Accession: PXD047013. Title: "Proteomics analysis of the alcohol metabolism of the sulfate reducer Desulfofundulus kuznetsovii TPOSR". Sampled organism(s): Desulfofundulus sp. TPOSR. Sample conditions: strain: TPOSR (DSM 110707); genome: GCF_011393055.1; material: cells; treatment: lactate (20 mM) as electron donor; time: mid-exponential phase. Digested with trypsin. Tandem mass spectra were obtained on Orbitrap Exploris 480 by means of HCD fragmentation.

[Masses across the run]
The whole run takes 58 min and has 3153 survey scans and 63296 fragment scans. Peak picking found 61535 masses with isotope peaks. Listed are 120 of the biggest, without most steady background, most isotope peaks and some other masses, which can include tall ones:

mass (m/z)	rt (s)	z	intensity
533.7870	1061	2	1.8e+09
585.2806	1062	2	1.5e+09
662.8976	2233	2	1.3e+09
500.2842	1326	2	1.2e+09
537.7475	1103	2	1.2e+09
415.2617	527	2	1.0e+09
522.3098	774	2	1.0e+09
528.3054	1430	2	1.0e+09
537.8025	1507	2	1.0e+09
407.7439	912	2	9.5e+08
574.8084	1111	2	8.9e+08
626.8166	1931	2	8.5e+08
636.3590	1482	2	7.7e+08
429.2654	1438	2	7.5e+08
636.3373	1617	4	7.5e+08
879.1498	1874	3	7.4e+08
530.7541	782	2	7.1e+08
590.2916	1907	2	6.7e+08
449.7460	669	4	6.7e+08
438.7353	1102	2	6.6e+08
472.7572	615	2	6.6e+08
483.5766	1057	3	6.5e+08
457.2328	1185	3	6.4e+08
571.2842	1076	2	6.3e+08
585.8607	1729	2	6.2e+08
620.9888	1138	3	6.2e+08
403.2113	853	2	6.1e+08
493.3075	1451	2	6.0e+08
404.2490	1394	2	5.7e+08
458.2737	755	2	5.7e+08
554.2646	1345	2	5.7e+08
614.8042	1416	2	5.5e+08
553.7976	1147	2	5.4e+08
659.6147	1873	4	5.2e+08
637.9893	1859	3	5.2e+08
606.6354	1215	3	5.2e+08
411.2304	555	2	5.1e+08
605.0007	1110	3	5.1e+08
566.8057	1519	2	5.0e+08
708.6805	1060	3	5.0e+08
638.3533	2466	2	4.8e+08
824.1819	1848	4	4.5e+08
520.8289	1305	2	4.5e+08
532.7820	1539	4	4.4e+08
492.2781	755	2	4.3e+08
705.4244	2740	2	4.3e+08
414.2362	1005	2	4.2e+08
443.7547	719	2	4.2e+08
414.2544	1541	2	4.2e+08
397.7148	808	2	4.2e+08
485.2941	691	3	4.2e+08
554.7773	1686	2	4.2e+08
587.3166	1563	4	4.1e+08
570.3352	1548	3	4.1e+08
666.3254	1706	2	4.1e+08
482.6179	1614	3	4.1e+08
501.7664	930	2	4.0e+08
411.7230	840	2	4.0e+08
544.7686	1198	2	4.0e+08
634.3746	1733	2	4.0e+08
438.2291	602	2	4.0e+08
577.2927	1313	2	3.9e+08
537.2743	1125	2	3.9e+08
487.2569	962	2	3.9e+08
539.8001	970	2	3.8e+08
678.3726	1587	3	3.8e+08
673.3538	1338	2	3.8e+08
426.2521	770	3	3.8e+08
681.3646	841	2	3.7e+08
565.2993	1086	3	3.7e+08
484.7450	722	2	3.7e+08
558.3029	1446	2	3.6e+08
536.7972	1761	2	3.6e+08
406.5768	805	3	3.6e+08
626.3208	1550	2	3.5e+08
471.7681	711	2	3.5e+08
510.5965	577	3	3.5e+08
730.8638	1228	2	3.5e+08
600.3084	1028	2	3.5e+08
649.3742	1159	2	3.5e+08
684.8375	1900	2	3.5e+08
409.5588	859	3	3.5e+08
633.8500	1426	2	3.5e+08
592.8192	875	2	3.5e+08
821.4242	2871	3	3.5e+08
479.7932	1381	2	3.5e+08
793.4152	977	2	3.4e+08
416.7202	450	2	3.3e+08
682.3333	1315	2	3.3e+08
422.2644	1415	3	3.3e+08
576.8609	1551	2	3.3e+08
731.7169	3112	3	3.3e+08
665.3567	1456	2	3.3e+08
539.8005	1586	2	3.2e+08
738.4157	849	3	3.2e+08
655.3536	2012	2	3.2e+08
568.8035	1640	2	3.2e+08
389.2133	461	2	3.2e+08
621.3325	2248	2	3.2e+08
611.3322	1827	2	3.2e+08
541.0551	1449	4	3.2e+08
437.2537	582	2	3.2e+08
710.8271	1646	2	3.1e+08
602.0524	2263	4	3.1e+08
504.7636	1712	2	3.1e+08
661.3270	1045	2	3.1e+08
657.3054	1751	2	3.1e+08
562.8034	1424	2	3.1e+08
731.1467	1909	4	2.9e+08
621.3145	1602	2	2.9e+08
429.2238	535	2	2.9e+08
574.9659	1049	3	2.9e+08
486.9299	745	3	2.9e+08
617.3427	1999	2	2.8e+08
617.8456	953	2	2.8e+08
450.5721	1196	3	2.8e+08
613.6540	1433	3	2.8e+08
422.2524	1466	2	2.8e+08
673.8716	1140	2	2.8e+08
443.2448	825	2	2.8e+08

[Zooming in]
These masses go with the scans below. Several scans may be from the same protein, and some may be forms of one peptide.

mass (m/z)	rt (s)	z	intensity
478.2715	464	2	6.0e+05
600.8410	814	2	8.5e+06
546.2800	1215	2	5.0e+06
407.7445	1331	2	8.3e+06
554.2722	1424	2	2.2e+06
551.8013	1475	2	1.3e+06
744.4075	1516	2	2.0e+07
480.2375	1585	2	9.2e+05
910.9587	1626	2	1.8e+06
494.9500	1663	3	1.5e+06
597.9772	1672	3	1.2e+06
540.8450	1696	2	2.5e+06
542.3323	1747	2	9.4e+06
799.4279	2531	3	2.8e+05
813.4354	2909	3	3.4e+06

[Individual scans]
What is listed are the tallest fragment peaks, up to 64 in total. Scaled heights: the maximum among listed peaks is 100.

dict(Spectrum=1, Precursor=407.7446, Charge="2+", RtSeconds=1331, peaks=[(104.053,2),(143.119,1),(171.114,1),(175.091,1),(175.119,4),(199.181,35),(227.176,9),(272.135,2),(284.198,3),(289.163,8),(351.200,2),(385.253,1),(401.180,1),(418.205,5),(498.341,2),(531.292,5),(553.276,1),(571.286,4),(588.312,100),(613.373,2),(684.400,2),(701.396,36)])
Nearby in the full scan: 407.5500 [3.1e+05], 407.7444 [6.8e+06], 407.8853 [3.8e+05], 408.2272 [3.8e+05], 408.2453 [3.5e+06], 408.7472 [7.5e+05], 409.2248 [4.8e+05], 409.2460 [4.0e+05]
Best candidate: ILGLENR
Confidence: 99%
Other possibilities: none
From: Imidazolonepropionase (SAMN02745219_02645, A0A1M6JLM3, Desulfofundulus thermosubterraneus)
Fragment ions:
- 175.119: y1
- 289.163: y2
- 418.205: y3
- 531.292: y4
- 588.312: y5
- 701.396: y6
- 351.200: y6^2
- 227.176: b2
- 284.198: b3
- 272.135: y2-17
- 401.180: y3-17
- 571.286: y5-17
- 199.181: a2
- 143.119: internal-LG-28
- 171.114: internal-LG

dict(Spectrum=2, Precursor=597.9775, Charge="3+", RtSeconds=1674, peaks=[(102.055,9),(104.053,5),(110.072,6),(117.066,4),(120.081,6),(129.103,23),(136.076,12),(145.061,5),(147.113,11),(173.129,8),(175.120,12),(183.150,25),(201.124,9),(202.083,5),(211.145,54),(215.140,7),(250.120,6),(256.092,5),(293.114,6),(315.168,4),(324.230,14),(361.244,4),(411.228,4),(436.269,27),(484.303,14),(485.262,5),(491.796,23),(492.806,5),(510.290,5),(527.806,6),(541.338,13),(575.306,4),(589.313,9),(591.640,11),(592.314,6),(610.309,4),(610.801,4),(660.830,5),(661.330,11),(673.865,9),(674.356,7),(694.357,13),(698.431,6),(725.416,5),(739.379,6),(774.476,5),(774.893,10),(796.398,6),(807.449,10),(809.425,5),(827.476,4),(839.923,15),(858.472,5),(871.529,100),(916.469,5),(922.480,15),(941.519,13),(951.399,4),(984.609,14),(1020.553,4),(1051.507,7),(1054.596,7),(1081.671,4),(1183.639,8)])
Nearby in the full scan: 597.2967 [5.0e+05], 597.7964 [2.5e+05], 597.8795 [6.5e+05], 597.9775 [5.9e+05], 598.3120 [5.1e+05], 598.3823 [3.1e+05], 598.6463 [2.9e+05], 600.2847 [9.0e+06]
Best candidate: ISNMYEINEALRGPGK
Confidence: 99%
Other possibilities: none
From: Selenium metabolism protein YedF (SAMN02745219_00059, A0A1M6A913, Desulfofundulus thermosubterraneus)
Fragment ions:
- 147.113: y1
- 698.431: y7
- 827.476: y8
- 941.519: y9
- 1054.596: y10
- 527.806: y10^2
- 1183.639: y11
- 673.865: y12^2
- 739.379: y13^2
- 796.398: y14^2
- 839.923: y15^2
- 201.124: b2
- 315.168: b3
- 129.103: y1-18
- 173.129: a2
- 102.055: immonium E
- 104.053: immonium M
- 136.076: immonium Y

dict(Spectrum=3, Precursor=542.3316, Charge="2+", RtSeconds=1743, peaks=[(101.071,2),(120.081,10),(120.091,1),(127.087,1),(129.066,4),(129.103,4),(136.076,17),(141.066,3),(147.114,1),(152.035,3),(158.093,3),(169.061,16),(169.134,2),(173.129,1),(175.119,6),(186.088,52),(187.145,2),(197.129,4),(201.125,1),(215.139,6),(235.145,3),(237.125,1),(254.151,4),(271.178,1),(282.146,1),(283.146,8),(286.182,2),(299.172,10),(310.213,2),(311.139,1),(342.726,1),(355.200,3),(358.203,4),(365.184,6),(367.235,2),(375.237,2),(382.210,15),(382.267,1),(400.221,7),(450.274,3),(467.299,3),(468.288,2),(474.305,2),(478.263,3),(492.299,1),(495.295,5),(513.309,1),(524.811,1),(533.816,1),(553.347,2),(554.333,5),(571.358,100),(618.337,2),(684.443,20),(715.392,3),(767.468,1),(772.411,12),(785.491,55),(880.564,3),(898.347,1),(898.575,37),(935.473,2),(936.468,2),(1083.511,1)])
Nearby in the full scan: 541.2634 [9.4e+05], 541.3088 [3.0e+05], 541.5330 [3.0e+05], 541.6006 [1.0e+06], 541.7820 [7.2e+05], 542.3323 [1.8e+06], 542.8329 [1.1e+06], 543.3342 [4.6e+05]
Best candidate: GQITIPVTVR
Confidence: 99%
Other possibilities: none
From: AbrB/MazE/SpoVT family DNA-binding domain-containing protein (GFC01_16060, A0A6N7IUE6, Desulfofundulus thermobenzoicus)
Fragment ions:
- 175.119: y1
- 375.237: y3
- 474.305: y4
- 571.358: y5
- 286.182: y5^2
- 684.443: y6
- 342.726: y6^2
- 785.491: y7
- 898.575: y8
- 186.088: b2
- 299.172: b3
- 400.221: b4
- 513.309: b5
- 553.347: y5-18
- 554.333: y5-17
- 880.564: y8-18
- 169.061: b2-17
- 282.146: b3-17
- 382.210: b4-18
- 495.295: b5-18
- 158.093: a2
- 271.178: a3
- 533.816: prec-17^2
- 169.134: internal-PV-28
- 173.129: internal-VT-28
- 187.145: internal-IT-28
- 197.129: internal-PV
- 201.125: internal-VT
- 215.139: internal-IT
- 310.213: internal-IPV
- 101.071: immonium Q

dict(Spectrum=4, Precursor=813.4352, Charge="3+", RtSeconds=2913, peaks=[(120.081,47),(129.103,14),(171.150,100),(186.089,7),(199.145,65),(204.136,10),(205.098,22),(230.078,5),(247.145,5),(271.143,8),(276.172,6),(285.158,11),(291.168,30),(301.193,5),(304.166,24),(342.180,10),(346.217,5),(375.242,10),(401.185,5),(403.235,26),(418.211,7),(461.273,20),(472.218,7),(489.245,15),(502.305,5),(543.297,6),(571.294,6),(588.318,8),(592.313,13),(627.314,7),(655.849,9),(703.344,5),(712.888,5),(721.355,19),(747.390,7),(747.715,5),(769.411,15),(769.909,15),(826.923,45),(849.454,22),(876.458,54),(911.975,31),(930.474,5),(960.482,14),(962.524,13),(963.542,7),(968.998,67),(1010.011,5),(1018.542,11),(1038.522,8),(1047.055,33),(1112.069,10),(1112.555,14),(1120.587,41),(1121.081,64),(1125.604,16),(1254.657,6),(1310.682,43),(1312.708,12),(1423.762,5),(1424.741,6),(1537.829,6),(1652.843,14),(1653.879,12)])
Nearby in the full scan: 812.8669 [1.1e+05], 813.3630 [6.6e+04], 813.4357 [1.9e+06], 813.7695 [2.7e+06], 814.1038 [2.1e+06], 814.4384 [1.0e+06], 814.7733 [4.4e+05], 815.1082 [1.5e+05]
Best candidate: VVFGVNAVDNIGQYIKEMGISGK
Confidence: 99%
Other possibilities: none
From: Iron-containing alcohol dehydrogenase (GFC01_10190, A0A6N7IR89, Desulfofundulus thermobenzoicus)
Fragment ions:
- 204.136: y2
- 291.168: y3
- 461.273: y5
- 592.313: y6
- 721.355: y7
- 849.454: y8
- 1125.604: y10
- 1310.682: y12
- 655.849: y12^2
- 1423.762: y13
- 1537.829: y14
- 769.411: y14^2
- 1652.843: y15
- 826.923: y15^2
- 876.458: y16^2
- 911.975: y17^2
- 968.998: y18^2
- 1018.542: y19^2
- 1047.055: y20^2
- 1120.587: y21^2
- 747.390: y21^3
- 199.145: b2
- 346.217: b3
- 403.235: b4
- 502.305: b5
- 129.103: y1-18
- 703.344: y7-18
- 960.482: y18-17^2
- 1010.011: y19-17^2
- 1038.522: y20-17^2
- 1112.069: y21-17^2
- 171.150: a2
- 375.242: a4
- 186.089: internal-NA
- 205.098: internal-FG
- 230.078: internal-DN
- 247.145: internal-VF
- 271.143: internal-GVN
- 285.158: internal-VNA
- 304.166: internal-VFG
- 342.180: internal-GVNA
- 418.211: internal-FGVN
- 120.081: immonium F
- 769.909: y14^2 isotope
- 1121.081: y21^2 isotope

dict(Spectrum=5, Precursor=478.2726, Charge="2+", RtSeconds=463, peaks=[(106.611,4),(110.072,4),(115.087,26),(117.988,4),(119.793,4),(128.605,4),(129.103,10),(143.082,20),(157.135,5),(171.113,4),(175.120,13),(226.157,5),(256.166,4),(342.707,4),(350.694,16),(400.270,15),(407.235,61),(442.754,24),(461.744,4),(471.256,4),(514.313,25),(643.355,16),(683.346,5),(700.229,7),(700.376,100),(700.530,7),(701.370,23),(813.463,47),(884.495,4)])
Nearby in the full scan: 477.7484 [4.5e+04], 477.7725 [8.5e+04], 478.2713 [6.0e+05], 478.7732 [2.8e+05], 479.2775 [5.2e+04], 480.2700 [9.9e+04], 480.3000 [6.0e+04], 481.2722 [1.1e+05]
Best candidate: AALGENPKR
Confidence: 99%
Other possibilities: none
From: Imidazolonepropionase (SAMN02745219_02645, A0A1M6JLM3, Desulfofundulus thermosubterraneus)
Fragment ions:
- 175.120: y1
- 400.270: y3
- 514.313: y4
- 643.355: y5
- 700.376: y6
- 350.694: y6^2
- 813.463: y7
- 407.235: y7^2
- 884.495: y8
- 442.754: y8^2
- 143.082: b2
- 256.166: b3
- 683.346: y6-17
- 115.087: a2
- 171.113: internal-LG
- 226.157: internal-PK

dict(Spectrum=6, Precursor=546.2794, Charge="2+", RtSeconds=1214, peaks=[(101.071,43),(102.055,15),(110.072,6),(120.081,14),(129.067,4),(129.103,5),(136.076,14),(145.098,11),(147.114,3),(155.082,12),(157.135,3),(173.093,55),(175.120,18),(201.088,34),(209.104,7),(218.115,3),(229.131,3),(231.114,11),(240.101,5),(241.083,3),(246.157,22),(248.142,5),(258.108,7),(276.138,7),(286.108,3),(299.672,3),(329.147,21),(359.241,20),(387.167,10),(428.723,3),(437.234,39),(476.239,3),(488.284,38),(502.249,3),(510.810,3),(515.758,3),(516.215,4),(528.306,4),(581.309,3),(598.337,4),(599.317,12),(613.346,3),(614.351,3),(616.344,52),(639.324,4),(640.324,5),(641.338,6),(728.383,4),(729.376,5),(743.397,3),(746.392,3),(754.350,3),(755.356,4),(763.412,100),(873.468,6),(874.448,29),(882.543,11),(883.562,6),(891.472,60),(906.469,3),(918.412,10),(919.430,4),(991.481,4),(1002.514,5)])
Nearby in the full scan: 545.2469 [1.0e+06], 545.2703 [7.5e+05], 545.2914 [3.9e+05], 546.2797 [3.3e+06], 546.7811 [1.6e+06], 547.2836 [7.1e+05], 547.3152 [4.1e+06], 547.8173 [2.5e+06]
Best candidate: AEQFQELAR
Confidence: 99%
Other possibilities: none
From: Wadjet protein JetD C-terminal domain-containing protein (SAMN02745219_02382, A0A1M6INT8, Desulfofundulus thermosubterraneus)
Fragment ions:
- 175.120: y1
- 246.157: y2
- 359.241: y3
- 488.284: y4
- 616.344: y5
- 763.412: y6
- 891.472: y7
- 201.088: b2
- 329.147: b3
- 229.131: y2-17
- 598.337: y5-18
- 599.317: y5-17
- 299.672: y5-18^2
- 746.392: y6-17
- 873.468: y7-18
- 874.448: y7-17
- 437.234: y7-18^2
- 502.249: y8-17^2
- 173.093: a2
- 240.101: internal-EQ-18
- 248.142: internal-QF-28
- 258.108: internal-EQ
- 276.138: internal-QF
- 101.071: immonium Q
- 102.055: immonium E
- 120.081: immonium F

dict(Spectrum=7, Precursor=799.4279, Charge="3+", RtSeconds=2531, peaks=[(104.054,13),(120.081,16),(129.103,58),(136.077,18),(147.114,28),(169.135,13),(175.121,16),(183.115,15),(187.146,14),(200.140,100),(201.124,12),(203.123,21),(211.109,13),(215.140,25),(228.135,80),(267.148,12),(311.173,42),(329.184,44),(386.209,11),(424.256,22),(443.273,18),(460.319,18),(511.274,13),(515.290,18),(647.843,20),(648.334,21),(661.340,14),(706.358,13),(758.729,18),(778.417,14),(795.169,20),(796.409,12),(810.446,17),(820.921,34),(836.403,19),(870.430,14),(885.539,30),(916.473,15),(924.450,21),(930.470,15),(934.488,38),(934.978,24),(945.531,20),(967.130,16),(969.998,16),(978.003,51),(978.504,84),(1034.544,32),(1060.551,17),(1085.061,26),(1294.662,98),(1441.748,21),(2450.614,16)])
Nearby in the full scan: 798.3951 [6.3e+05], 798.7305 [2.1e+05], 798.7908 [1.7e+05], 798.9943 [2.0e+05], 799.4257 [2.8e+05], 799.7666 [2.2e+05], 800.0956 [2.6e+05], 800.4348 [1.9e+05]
Best candidate: NLTLSGGIAQFPHDGEDALSLLK
Confidence: 99%
Other possibilities: none
From: Diguanylate cyclase (GGDEF) domain-containing protein (SAMN02745219_01212, A0A1M6EIT5, Desulfofundulus thermosubterraneus)
Fragment ions:
- 147.114: y1
- 187.146: y3^2
- 460.319: y4
- 945.531: y9
- 1060.551: y10
- 1294.662: y12
- 647.843: y12^2
- 1441.748: y13
- 820.921: y15^2
- 934.488: y18^2
- 978.003: y19^2
- 1034.544: y20^2
- 1085.061: y21^2
- 228.135: b2
- 329.184: b3
- 129.103: y1-18
- 211.109: b2-17
- 311.173: b3-18
- 424.256: b4-18
- 810.446: b9-17
- 200.140: a2
- 183.115: internal-LS-18
- 201.124: internal-LS
- 215.140: internal-LT
- 120.081: immonium F
- 978.504: y19^2 isotope

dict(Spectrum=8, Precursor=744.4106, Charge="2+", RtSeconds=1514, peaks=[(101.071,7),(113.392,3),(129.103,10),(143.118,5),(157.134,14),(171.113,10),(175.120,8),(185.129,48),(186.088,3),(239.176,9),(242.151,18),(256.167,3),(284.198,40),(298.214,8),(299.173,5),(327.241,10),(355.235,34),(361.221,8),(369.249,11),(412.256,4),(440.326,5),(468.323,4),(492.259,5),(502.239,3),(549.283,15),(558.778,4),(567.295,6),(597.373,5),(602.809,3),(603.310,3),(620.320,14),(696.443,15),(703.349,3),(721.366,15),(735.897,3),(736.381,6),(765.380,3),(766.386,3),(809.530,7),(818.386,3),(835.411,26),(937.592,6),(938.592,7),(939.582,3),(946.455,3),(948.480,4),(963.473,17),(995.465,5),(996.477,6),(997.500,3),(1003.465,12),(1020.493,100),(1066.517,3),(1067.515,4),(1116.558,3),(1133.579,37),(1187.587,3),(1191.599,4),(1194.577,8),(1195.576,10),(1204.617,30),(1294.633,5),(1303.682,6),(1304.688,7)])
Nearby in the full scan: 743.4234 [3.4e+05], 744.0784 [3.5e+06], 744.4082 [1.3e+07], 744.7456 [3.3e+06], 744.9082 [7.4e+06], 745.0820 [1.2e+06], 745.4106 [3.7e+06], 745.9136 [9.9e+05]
Best candidate: IAVALGQNTAGMSVR
Confidence: 99%
Other possibilities: none
From: Iron-containing alcohol dehydrogenase (GFC01_10190, A0A6N7IR89, Desulfofundulus thermobenzoicus)
Fragment ions:
- 175.120: y1
- 361.221: y3
- 492.259: y4
- 549.283: y5
- 620.320: y6
- 721.366: y7
- 835.411: y8
- 963.473: y9
- 1020.493: y10
- 1133.579: y11
- 567.295: y11^2
- 1204.617: y12
- 602.809: y12^2
- 1303.682: y13
- 185.129: b2
- 284.198: b3
- 355.235: b4
- 468.323: b5
- 818.386: y8-17
- 1003.465: y10-17
- 502.239: y10-17^2
- 1116.558: y11-17
- 558.778: y11-17^2
- 1187.587: y12-17
- 157.134: a2
- 327.241: a4
- 440.326: a5
- 735.897: prec-17^2
- 143.118: internal-AV-28
- 171.113: internal-AV
- 186.088: internal-GQ
- 242.151: internal-AVA
- 299.173: internal-LGQ
- 101.071: immonium Q
- 603.310: y12^2 isotope
- 1304.688: y13 isotope

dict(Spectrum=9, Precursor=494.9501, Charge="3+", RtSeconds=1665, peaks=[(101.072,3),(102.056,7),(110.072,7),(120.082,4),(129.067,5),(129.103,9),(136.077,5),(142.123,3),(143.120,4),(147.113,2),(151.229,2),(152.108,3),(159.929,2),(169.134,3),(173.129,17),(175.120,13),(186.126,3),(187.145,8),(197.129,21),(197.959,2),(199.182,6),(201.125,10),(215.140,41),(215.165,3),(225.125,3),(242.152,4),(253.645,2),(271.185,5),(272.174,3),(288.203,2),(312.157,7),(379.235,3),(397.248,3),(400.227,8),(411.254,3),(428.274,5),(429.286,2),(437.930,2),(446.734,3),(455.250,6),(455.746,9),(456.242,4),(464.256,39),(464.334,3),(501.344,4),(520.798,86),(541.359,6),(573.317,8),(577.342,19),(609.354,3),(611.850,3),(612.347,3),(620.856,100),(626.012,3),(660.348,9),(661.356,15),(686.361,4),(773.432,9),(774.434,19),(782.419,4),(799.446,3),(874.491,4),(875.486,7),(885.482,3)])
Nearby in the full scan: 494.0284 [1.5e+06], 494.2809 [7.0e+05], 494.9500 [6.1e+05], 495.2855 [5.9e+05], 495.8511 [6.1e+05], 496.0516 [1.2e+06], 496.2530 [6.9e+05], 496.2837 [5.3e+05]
Best candidate: EISLLQEEIPRR
Confidence: 99%
Other possibilities: none
From: Wadjet protein JetD C-terminal domain-containing protein (SAMN02745219_02382, A0A1M6INT8, Desulfofundulus thermosubterraneus)
Fragment ions:
- 175.120: y1
- 428.274: y3
- 541.359: y4
- 271.185: y4^2
- 799.446: y6
- 400.227: y6^2
- 464.256: y7^2
- 520.798: y8^2
- 577.342: y9^2
- 620.856: y10^2
- 782.419: y6-17
- 455.250: y7-18^2
- 455.746: y7-17^2
- 611.850: y10-18^2
- 612.347: y10-17^2
- 225.125: b2-18
- 312.157: b3-18
- 102.056: a1
- 215.140: a2
- 173.129: internal-IS-28
- 201.125: internal-IS
- 242.152: internal-LQ
- 101.072: immonium Q

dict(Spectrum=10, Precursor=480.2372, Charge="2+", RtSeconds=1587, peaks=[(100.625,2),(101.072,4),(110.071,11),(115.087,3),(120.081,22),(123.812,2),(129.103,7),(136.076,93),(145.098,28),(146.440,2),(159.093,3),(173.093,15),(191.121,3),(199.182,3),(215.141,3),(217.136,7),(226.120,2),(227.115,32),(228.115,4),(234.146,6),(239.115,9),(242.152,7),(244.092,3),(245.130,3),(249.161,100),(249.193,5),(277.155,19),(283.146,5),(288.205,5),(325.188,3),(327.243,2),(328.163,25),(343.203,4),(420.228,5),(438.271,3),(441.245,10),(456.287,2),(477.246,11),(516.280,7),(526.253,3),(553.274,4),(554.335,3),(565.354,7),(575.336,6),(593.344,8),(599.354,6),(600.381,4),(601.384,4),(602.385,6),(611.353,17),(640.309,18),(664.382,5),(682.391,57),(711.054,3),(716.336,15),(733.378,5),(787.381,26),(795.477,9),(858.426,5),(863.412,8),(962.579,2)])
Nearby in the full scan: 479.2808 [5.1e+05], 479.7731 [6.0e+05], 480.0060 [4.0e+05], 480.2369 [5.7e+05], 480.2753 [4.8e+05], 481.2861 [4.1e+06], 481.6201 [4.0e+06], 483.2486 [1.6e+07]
Best candidate: TAFYGWSK
Confidence: 99%
Other possibilities: none
From: Iron-containing alcohol dehydrogenase (GFC01_10190, A0A6N7IR89, Desulfofundulus thermobenzoicus)
Fragment ions:
- 234.146: y2
- 420.228: y3
- 477.246: y4
- 640.309: y5
- 787.381: y6
- 858.426: y7
- 173.093: b2
- 129.103: y1-18
- 145.098: a2
- 120.081: immonium F
- 136.076: immonium Y
- 159.093: immonium W

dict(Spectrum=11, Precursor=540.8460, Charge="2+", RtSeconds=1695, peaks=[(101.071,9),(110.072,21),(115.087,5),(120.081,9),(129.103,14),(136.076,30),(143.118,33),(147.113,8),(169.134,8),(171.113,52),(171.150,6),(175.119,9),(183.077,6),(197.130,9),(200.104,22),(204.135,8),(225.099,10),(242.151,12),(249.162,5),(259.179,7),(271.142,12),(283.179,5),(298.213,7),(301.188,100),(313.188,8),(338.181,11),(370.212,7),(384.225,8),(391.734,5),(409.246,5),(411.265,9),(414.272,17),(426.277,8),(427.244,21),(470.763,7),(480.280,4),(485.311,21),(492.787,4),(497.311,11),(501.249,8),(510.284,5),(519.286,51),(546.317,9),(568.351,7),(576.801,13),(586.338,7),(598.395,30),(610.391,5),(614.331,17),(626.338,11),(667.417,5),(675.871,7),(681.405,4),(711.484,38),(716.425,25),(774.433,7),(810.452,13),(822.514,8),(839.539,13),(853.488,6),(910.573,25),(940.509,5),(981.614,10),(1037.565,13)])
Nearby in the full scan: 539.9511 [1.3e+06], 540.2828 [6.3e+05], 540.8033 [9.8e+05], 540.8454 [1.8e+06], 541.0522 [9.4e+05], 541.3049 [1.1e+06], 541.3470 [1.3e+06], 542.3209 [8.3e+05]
Best candidate: VAAQLLALPGK
Confidence: 99%
Other possibilities: none
From: Iron-containing alcohol dehydrogenase (GFC01_10190, A0A6N7IR89, Desulfofundulus thermobenzoicus)
Fragment ions:
- 147.113: y1
- 204.135: y2
- 301.188: y3
- 414.272: y4
- 485.311: y5
- 598.395: y6
- 711.484: y7
- 839.539: y8
- 910.573: y9
- 981.614: y10
- 171.113: b2
- 242.151: b3
- 370.212: b4
- 667.417: b7
- 129.103: y1-18
- 283.179: y3-18
- 822.514: y8-17
- 143.118: a2
- 200.104: internal-AQ
- 271.142: internal-AAQ
- 298.213: internal-LLA
- 313.188: internal-AQL
- 384.225: internal-AAQL
- 101.071: immonium Q

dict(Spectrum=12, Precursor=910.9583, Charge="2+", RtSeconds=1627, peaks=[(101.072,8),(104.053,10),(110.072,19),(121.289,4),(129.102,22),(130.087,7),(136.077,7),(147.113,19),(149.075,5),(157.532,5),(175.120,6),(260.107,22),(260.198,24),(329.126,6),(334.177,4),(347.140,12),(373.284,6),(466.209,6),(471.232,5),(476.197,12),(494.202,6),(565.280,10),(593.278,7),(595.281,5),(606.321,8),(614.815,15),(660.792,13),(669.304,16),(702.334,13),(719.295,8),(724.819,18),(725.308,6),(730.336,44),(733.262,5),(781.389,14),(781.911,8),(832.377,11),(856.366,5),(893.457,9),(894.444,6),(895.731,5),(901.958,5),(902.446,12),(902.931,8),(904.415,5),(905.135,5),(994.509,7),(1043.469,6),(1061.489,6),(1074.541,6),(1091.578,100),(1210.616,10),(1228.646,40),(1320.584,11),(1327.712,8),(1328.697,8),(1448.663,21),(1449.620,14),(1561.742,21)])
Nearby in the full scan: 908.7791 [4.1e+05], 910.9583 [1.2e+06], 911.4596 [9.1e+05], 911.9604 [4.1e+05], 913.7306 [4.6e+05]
Best candidate: MQSFVHPSENYQILK
Confidence: 99%
Other possibilities: none
From: Diguanylate cyclase (GGDEF) domain-containing protein (SAMN02745219_01212, A0A1M6EIT5, Desulfofundulus thermosubterraneus)
Fragment ions:
- 147.113: y1
- 260.198: y2
- 373.284: y3
- 994.509: y8
- 1091.578: y9
- 1228.646: y10
- 614.815: y10^2
- 1327.712: y11
- 260.107: b2
- 347.140: b3
- 494.202: b4
- 593.278: b5
- 730.336: b6
- 1043.469: b9
- 1320.584: b11
- 660.792: b11^2
- 724.819: b12^2
- 129.102: y1-18
- 130.087: y1-17
- 1074.541: y9-17
- 1210.616: y10-18
- 329.126: b3-18
- 476.197: b4-18
- 565.280: a5
- 901.958: prec-18^2
- 902.446: prec-17^2
- 334.177: internal-SFV
- 101.072: immonium Q
- 104.053: immonium M
- 110.072: immonium H
- 136.077: immonium Y

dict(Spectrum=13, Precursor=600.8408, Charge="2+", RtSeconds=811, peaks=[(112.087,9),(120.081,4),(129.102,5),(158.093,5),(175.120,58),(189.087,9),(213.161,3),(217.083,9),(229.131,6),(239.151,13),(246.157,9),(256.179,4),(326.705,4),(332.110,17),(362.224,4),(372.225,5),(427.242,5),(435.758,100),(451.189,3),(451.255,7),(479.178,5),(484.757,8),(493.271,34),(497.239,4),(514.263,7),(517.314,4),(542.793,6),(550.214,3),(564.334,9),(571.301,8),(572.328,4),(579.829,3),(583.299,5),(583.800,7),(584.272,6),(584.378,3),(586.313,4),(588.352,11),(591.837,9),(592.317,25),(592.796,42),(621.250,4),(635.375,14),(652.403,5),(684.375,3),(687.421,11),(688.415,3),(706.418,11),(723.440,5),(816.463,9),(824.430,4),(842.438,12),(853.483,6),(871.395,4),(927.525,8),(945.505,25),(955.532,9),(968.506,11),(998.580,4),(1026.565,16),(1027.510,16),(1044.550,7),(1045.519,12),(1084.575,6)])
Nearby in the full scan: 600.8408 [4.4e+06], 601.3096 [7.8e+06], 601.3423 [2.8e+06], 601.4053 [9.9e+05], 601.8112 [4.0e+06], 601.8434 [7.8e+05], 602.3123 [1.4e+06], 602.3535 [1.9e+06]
Best candidate: VREEVAASIAR
Confidence: 99%
Other possibilities: none
From: AbrB/MazE/SpoVT family DNA-binding domain-containing protein (GFC01_16060, A0A6N7IUE6, Desulfofundulus thermobenzoicus)
Fragment ions:
- 175.120: y1
- 246.157: y2
- 517.314: y5
- 588.352: y6
- 687.421: y7
- 816.463: y8
- 945.505: y9
- 256.179: b2
- 514.263: b4
- 684.375: b6
- 842.438: b8
- 955.532: b9
- 1026.565: b10
- 158.093: y1-17
- 229.131: y2-17
- 1084.575: y10-17
- 542.793: y10-17^2
- 239.151: b2-17
- 497.239: b4-17
- 824.430: b8-18
- 591.837: prec-18^2
- 592.317: prec-17^2
- 112.087: immonium R-17
Probable co-eluting peptide: SEDFAALHRR/2 at m/z 601.31, with b2 217.083, b3 332.110, b4 479.178, y5 652.403, y6 723.440, b8 871.395, b9 1027.510

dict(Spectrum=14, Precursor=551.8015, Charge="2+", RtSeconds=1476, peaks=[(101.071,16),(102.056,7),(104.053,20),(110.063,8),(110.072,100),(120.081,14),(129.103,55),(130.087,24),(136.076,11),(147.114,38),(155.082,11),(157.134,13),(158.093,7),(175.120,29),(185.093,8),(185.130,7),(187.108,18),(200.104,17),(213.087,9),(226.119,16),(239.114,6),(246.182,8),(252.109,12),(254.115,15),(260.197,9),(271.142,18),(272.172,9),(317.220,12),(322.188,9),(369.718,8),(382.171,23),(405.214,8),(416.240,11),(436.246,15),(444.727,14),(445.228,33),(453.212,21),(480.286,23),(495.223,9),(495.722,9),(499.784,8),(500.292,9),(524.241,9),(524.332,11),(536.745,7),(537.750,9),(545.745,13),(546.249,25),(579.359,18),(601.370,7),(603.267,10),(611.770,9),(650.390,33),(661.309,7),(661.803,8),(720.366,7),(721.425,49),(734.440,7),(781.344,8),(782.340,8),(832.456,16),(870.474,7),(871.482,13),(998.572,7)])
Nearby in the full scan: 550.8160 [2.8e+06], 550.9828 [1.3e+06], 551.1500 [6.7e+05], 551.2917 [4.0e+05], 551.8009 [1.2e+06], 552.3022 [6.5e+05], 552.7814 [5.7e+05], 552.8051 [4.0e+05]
Best candidate: (-17.03)-QAAQAAVYAVK
Confidence: 99%
Other possibilities: none
From: Iron-containing alcohol dehydrogenase (GFC01_10190, A0A6N7IR89, Desulfofundulus thermobenzoicus)
Fragment ions:
- 147.114: y1
- 246.182: y2
- 317.220: y3
- 480.286: y4
- 579.359: y5
- 650.390: y6
- 721.425: y7
- 254.115: b3
- 382.171: b4
- 453.212: b5
- 524.241: b6
- 129.103: y1-18
- 130.087: y1-17
- 832.456: y8-17
- 155.082: a2
- 226.119: a3
- 271.142: internal-AAQ
- 405.214: internal-AAVY
- 101.071: immonium Q
- 136.076: immonium Y

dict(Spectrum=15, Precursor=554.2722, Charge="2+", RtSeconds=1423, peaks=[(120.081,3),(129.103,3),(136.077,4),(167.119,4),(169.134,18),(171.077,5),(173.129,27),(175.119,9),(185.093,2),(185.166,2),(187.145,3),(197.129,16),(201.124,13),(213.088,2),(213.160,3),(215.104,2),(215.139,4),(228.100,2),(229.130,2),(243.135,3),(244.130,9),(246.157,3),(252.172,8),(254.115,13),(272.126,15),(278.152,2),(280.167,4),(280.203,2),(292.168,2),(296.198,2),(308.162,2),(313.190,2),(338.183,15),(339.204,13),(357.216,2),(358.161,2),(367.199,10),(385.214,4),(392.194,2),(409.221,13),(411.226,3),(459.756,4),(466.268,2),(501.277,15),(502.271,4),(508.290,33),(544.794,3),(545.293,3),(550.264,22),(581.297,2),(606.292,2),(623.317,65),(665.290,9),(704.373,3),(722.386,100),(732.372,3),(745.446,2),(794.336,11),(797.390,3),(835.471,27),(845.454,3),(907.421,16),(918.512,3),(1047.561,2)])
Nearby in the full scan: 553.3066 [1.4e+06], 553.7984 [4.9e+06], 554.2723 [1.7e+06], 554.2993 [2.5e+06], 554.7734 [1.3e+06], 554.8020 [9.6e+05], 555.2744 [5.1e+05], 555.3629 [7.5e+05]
Best candidate: SLLEDPDYR
Confidence: 99%
Other possibilities: none
From: Wadjet protein JetD C-terminal domain-containing protein (SAMN02745219_02382, A0A1M6INT8, Desulfofundulus thermosubterraneus)
Fragment ions:
- 175.119: y1
- 338.183: y2
- 550.264: y4
- 665.290: y5
- 794.336: y6
- 907.421: y7
- 201.124: b2
- 296.198: b3-18
- 173.129: a2
- 358.161: internal-LED
- 136.077: immonium Y

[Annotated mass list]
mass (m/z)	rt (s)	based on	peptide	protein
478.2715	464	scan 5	AALGENPKR	Imidazolonepropionase (A0A1M6JLM3)
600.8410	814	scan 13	VREEVAASIAR	AbrB/MazE/SpoVT family DNA-binding domain-containing protein (A0A6N7IUE6)
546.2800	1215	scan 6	AEQFQELAR	Wadjet protein JetD C-terminal domain-containing protein (A0A1M6INT8)
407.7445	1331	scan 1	ILGLENR	Imidazolonepropionase (A0A1M6JLM3)
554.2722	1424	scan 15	SLLEDPDYR	Wadjet protein JetD C-terminal domain-containing protein (A0A1M6INT8)
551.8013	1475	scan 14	(-17.03)-QAAQAAVYAVK	Iron-containing alcohol dehydrogenase (A0A6N7IR89)
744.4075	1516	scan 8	IAVALGQNTAGMSVR	Iron-containing alcohol dehydrogenase (A0A6N7IR89)
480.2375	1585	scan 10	TAFYGWSK	Iron-containing alcohol dehydrogenase (A0A6N7IR89)
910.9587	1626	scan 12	MQSFVHPSENYQILK	Diguanylate cyclase (GGDEF) domain-containing protein (A0A1M6EIT5)
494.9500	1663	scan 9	EISLLQEEIPRR	Wadjet protein JetD C-terminal domain-containing protein (A0A1M6INT8)
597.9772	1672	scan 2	ISNMYEINEALRGPGK	Selenium metabolism protein YedF (A0A1M6A913)
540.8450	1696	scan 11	VAAQLLALPGK	Iron-containing alcohol dehydrogenase (A0A6N7IR89)
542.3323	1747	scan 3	GQITIPVTVR	AbrB/MazE/SpoVT family DNA-binding domain-containing protein (A0A6N7IUE6)
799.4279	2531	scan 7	NLTLSGGIAQFPHDGEDALSLLK	Diguanylate cyclase (GGDEF) domain-containing protein (A0A1M6EIT5)
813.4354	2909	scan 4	VVFGVNAVDNIGQYIKEMGISGK	Iron-containing alcohol dehydrogenase (A0A6N7IR89)

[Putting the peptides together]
- Scans 1 and 5: 2 peptides of Imidazolonepropionase (SAMN02745219_02645, A0A1M6JLM3, Desulfofundulus thermosubterraneus). These scans cover residues 149-157 and 340-346 of its 388 residues.
- Scans 3 and 13: 2 peptides of AbrB/MazE/SpoVT family DNA-binding domain-containing protein (GFC01_16060, A0A6N7IUE6, Desulfofundulus thermobenzoicus). These scans cover residues 10-19 and 69-79 of its 89 residues.
- Scans 4, 8, 10, 11 and 14: 5 peptides of Iron-containing alcohol dehydrogenase (GFC01_10190, A0A6N7IR89, Desulfofundulus thermobenzoicus). These scans cover residues 16-38, 111-121, 308-333 and 368-375 of its 400 residues.
- Scans 6, 9 and 15: 3 peptides of Wadjet protein JetD C-terminal domain-containing protein (SAMN02745219_02382, A0A1M6INT8, Desulfofundulus thermosubterraneus). These scans cover residues 109-117, 167-178 and 393-401 of its 436 residues.
- Scans 7 and 12: 2 peptides of Diguanylate cyclase (GGDEF) domain-containing protein (SAMN02745219_01212, A0A1M6EIT5, Desulfofundulus thermosubterraneus). These scans cover residues 1-15 and 343-365 of its 388 residues.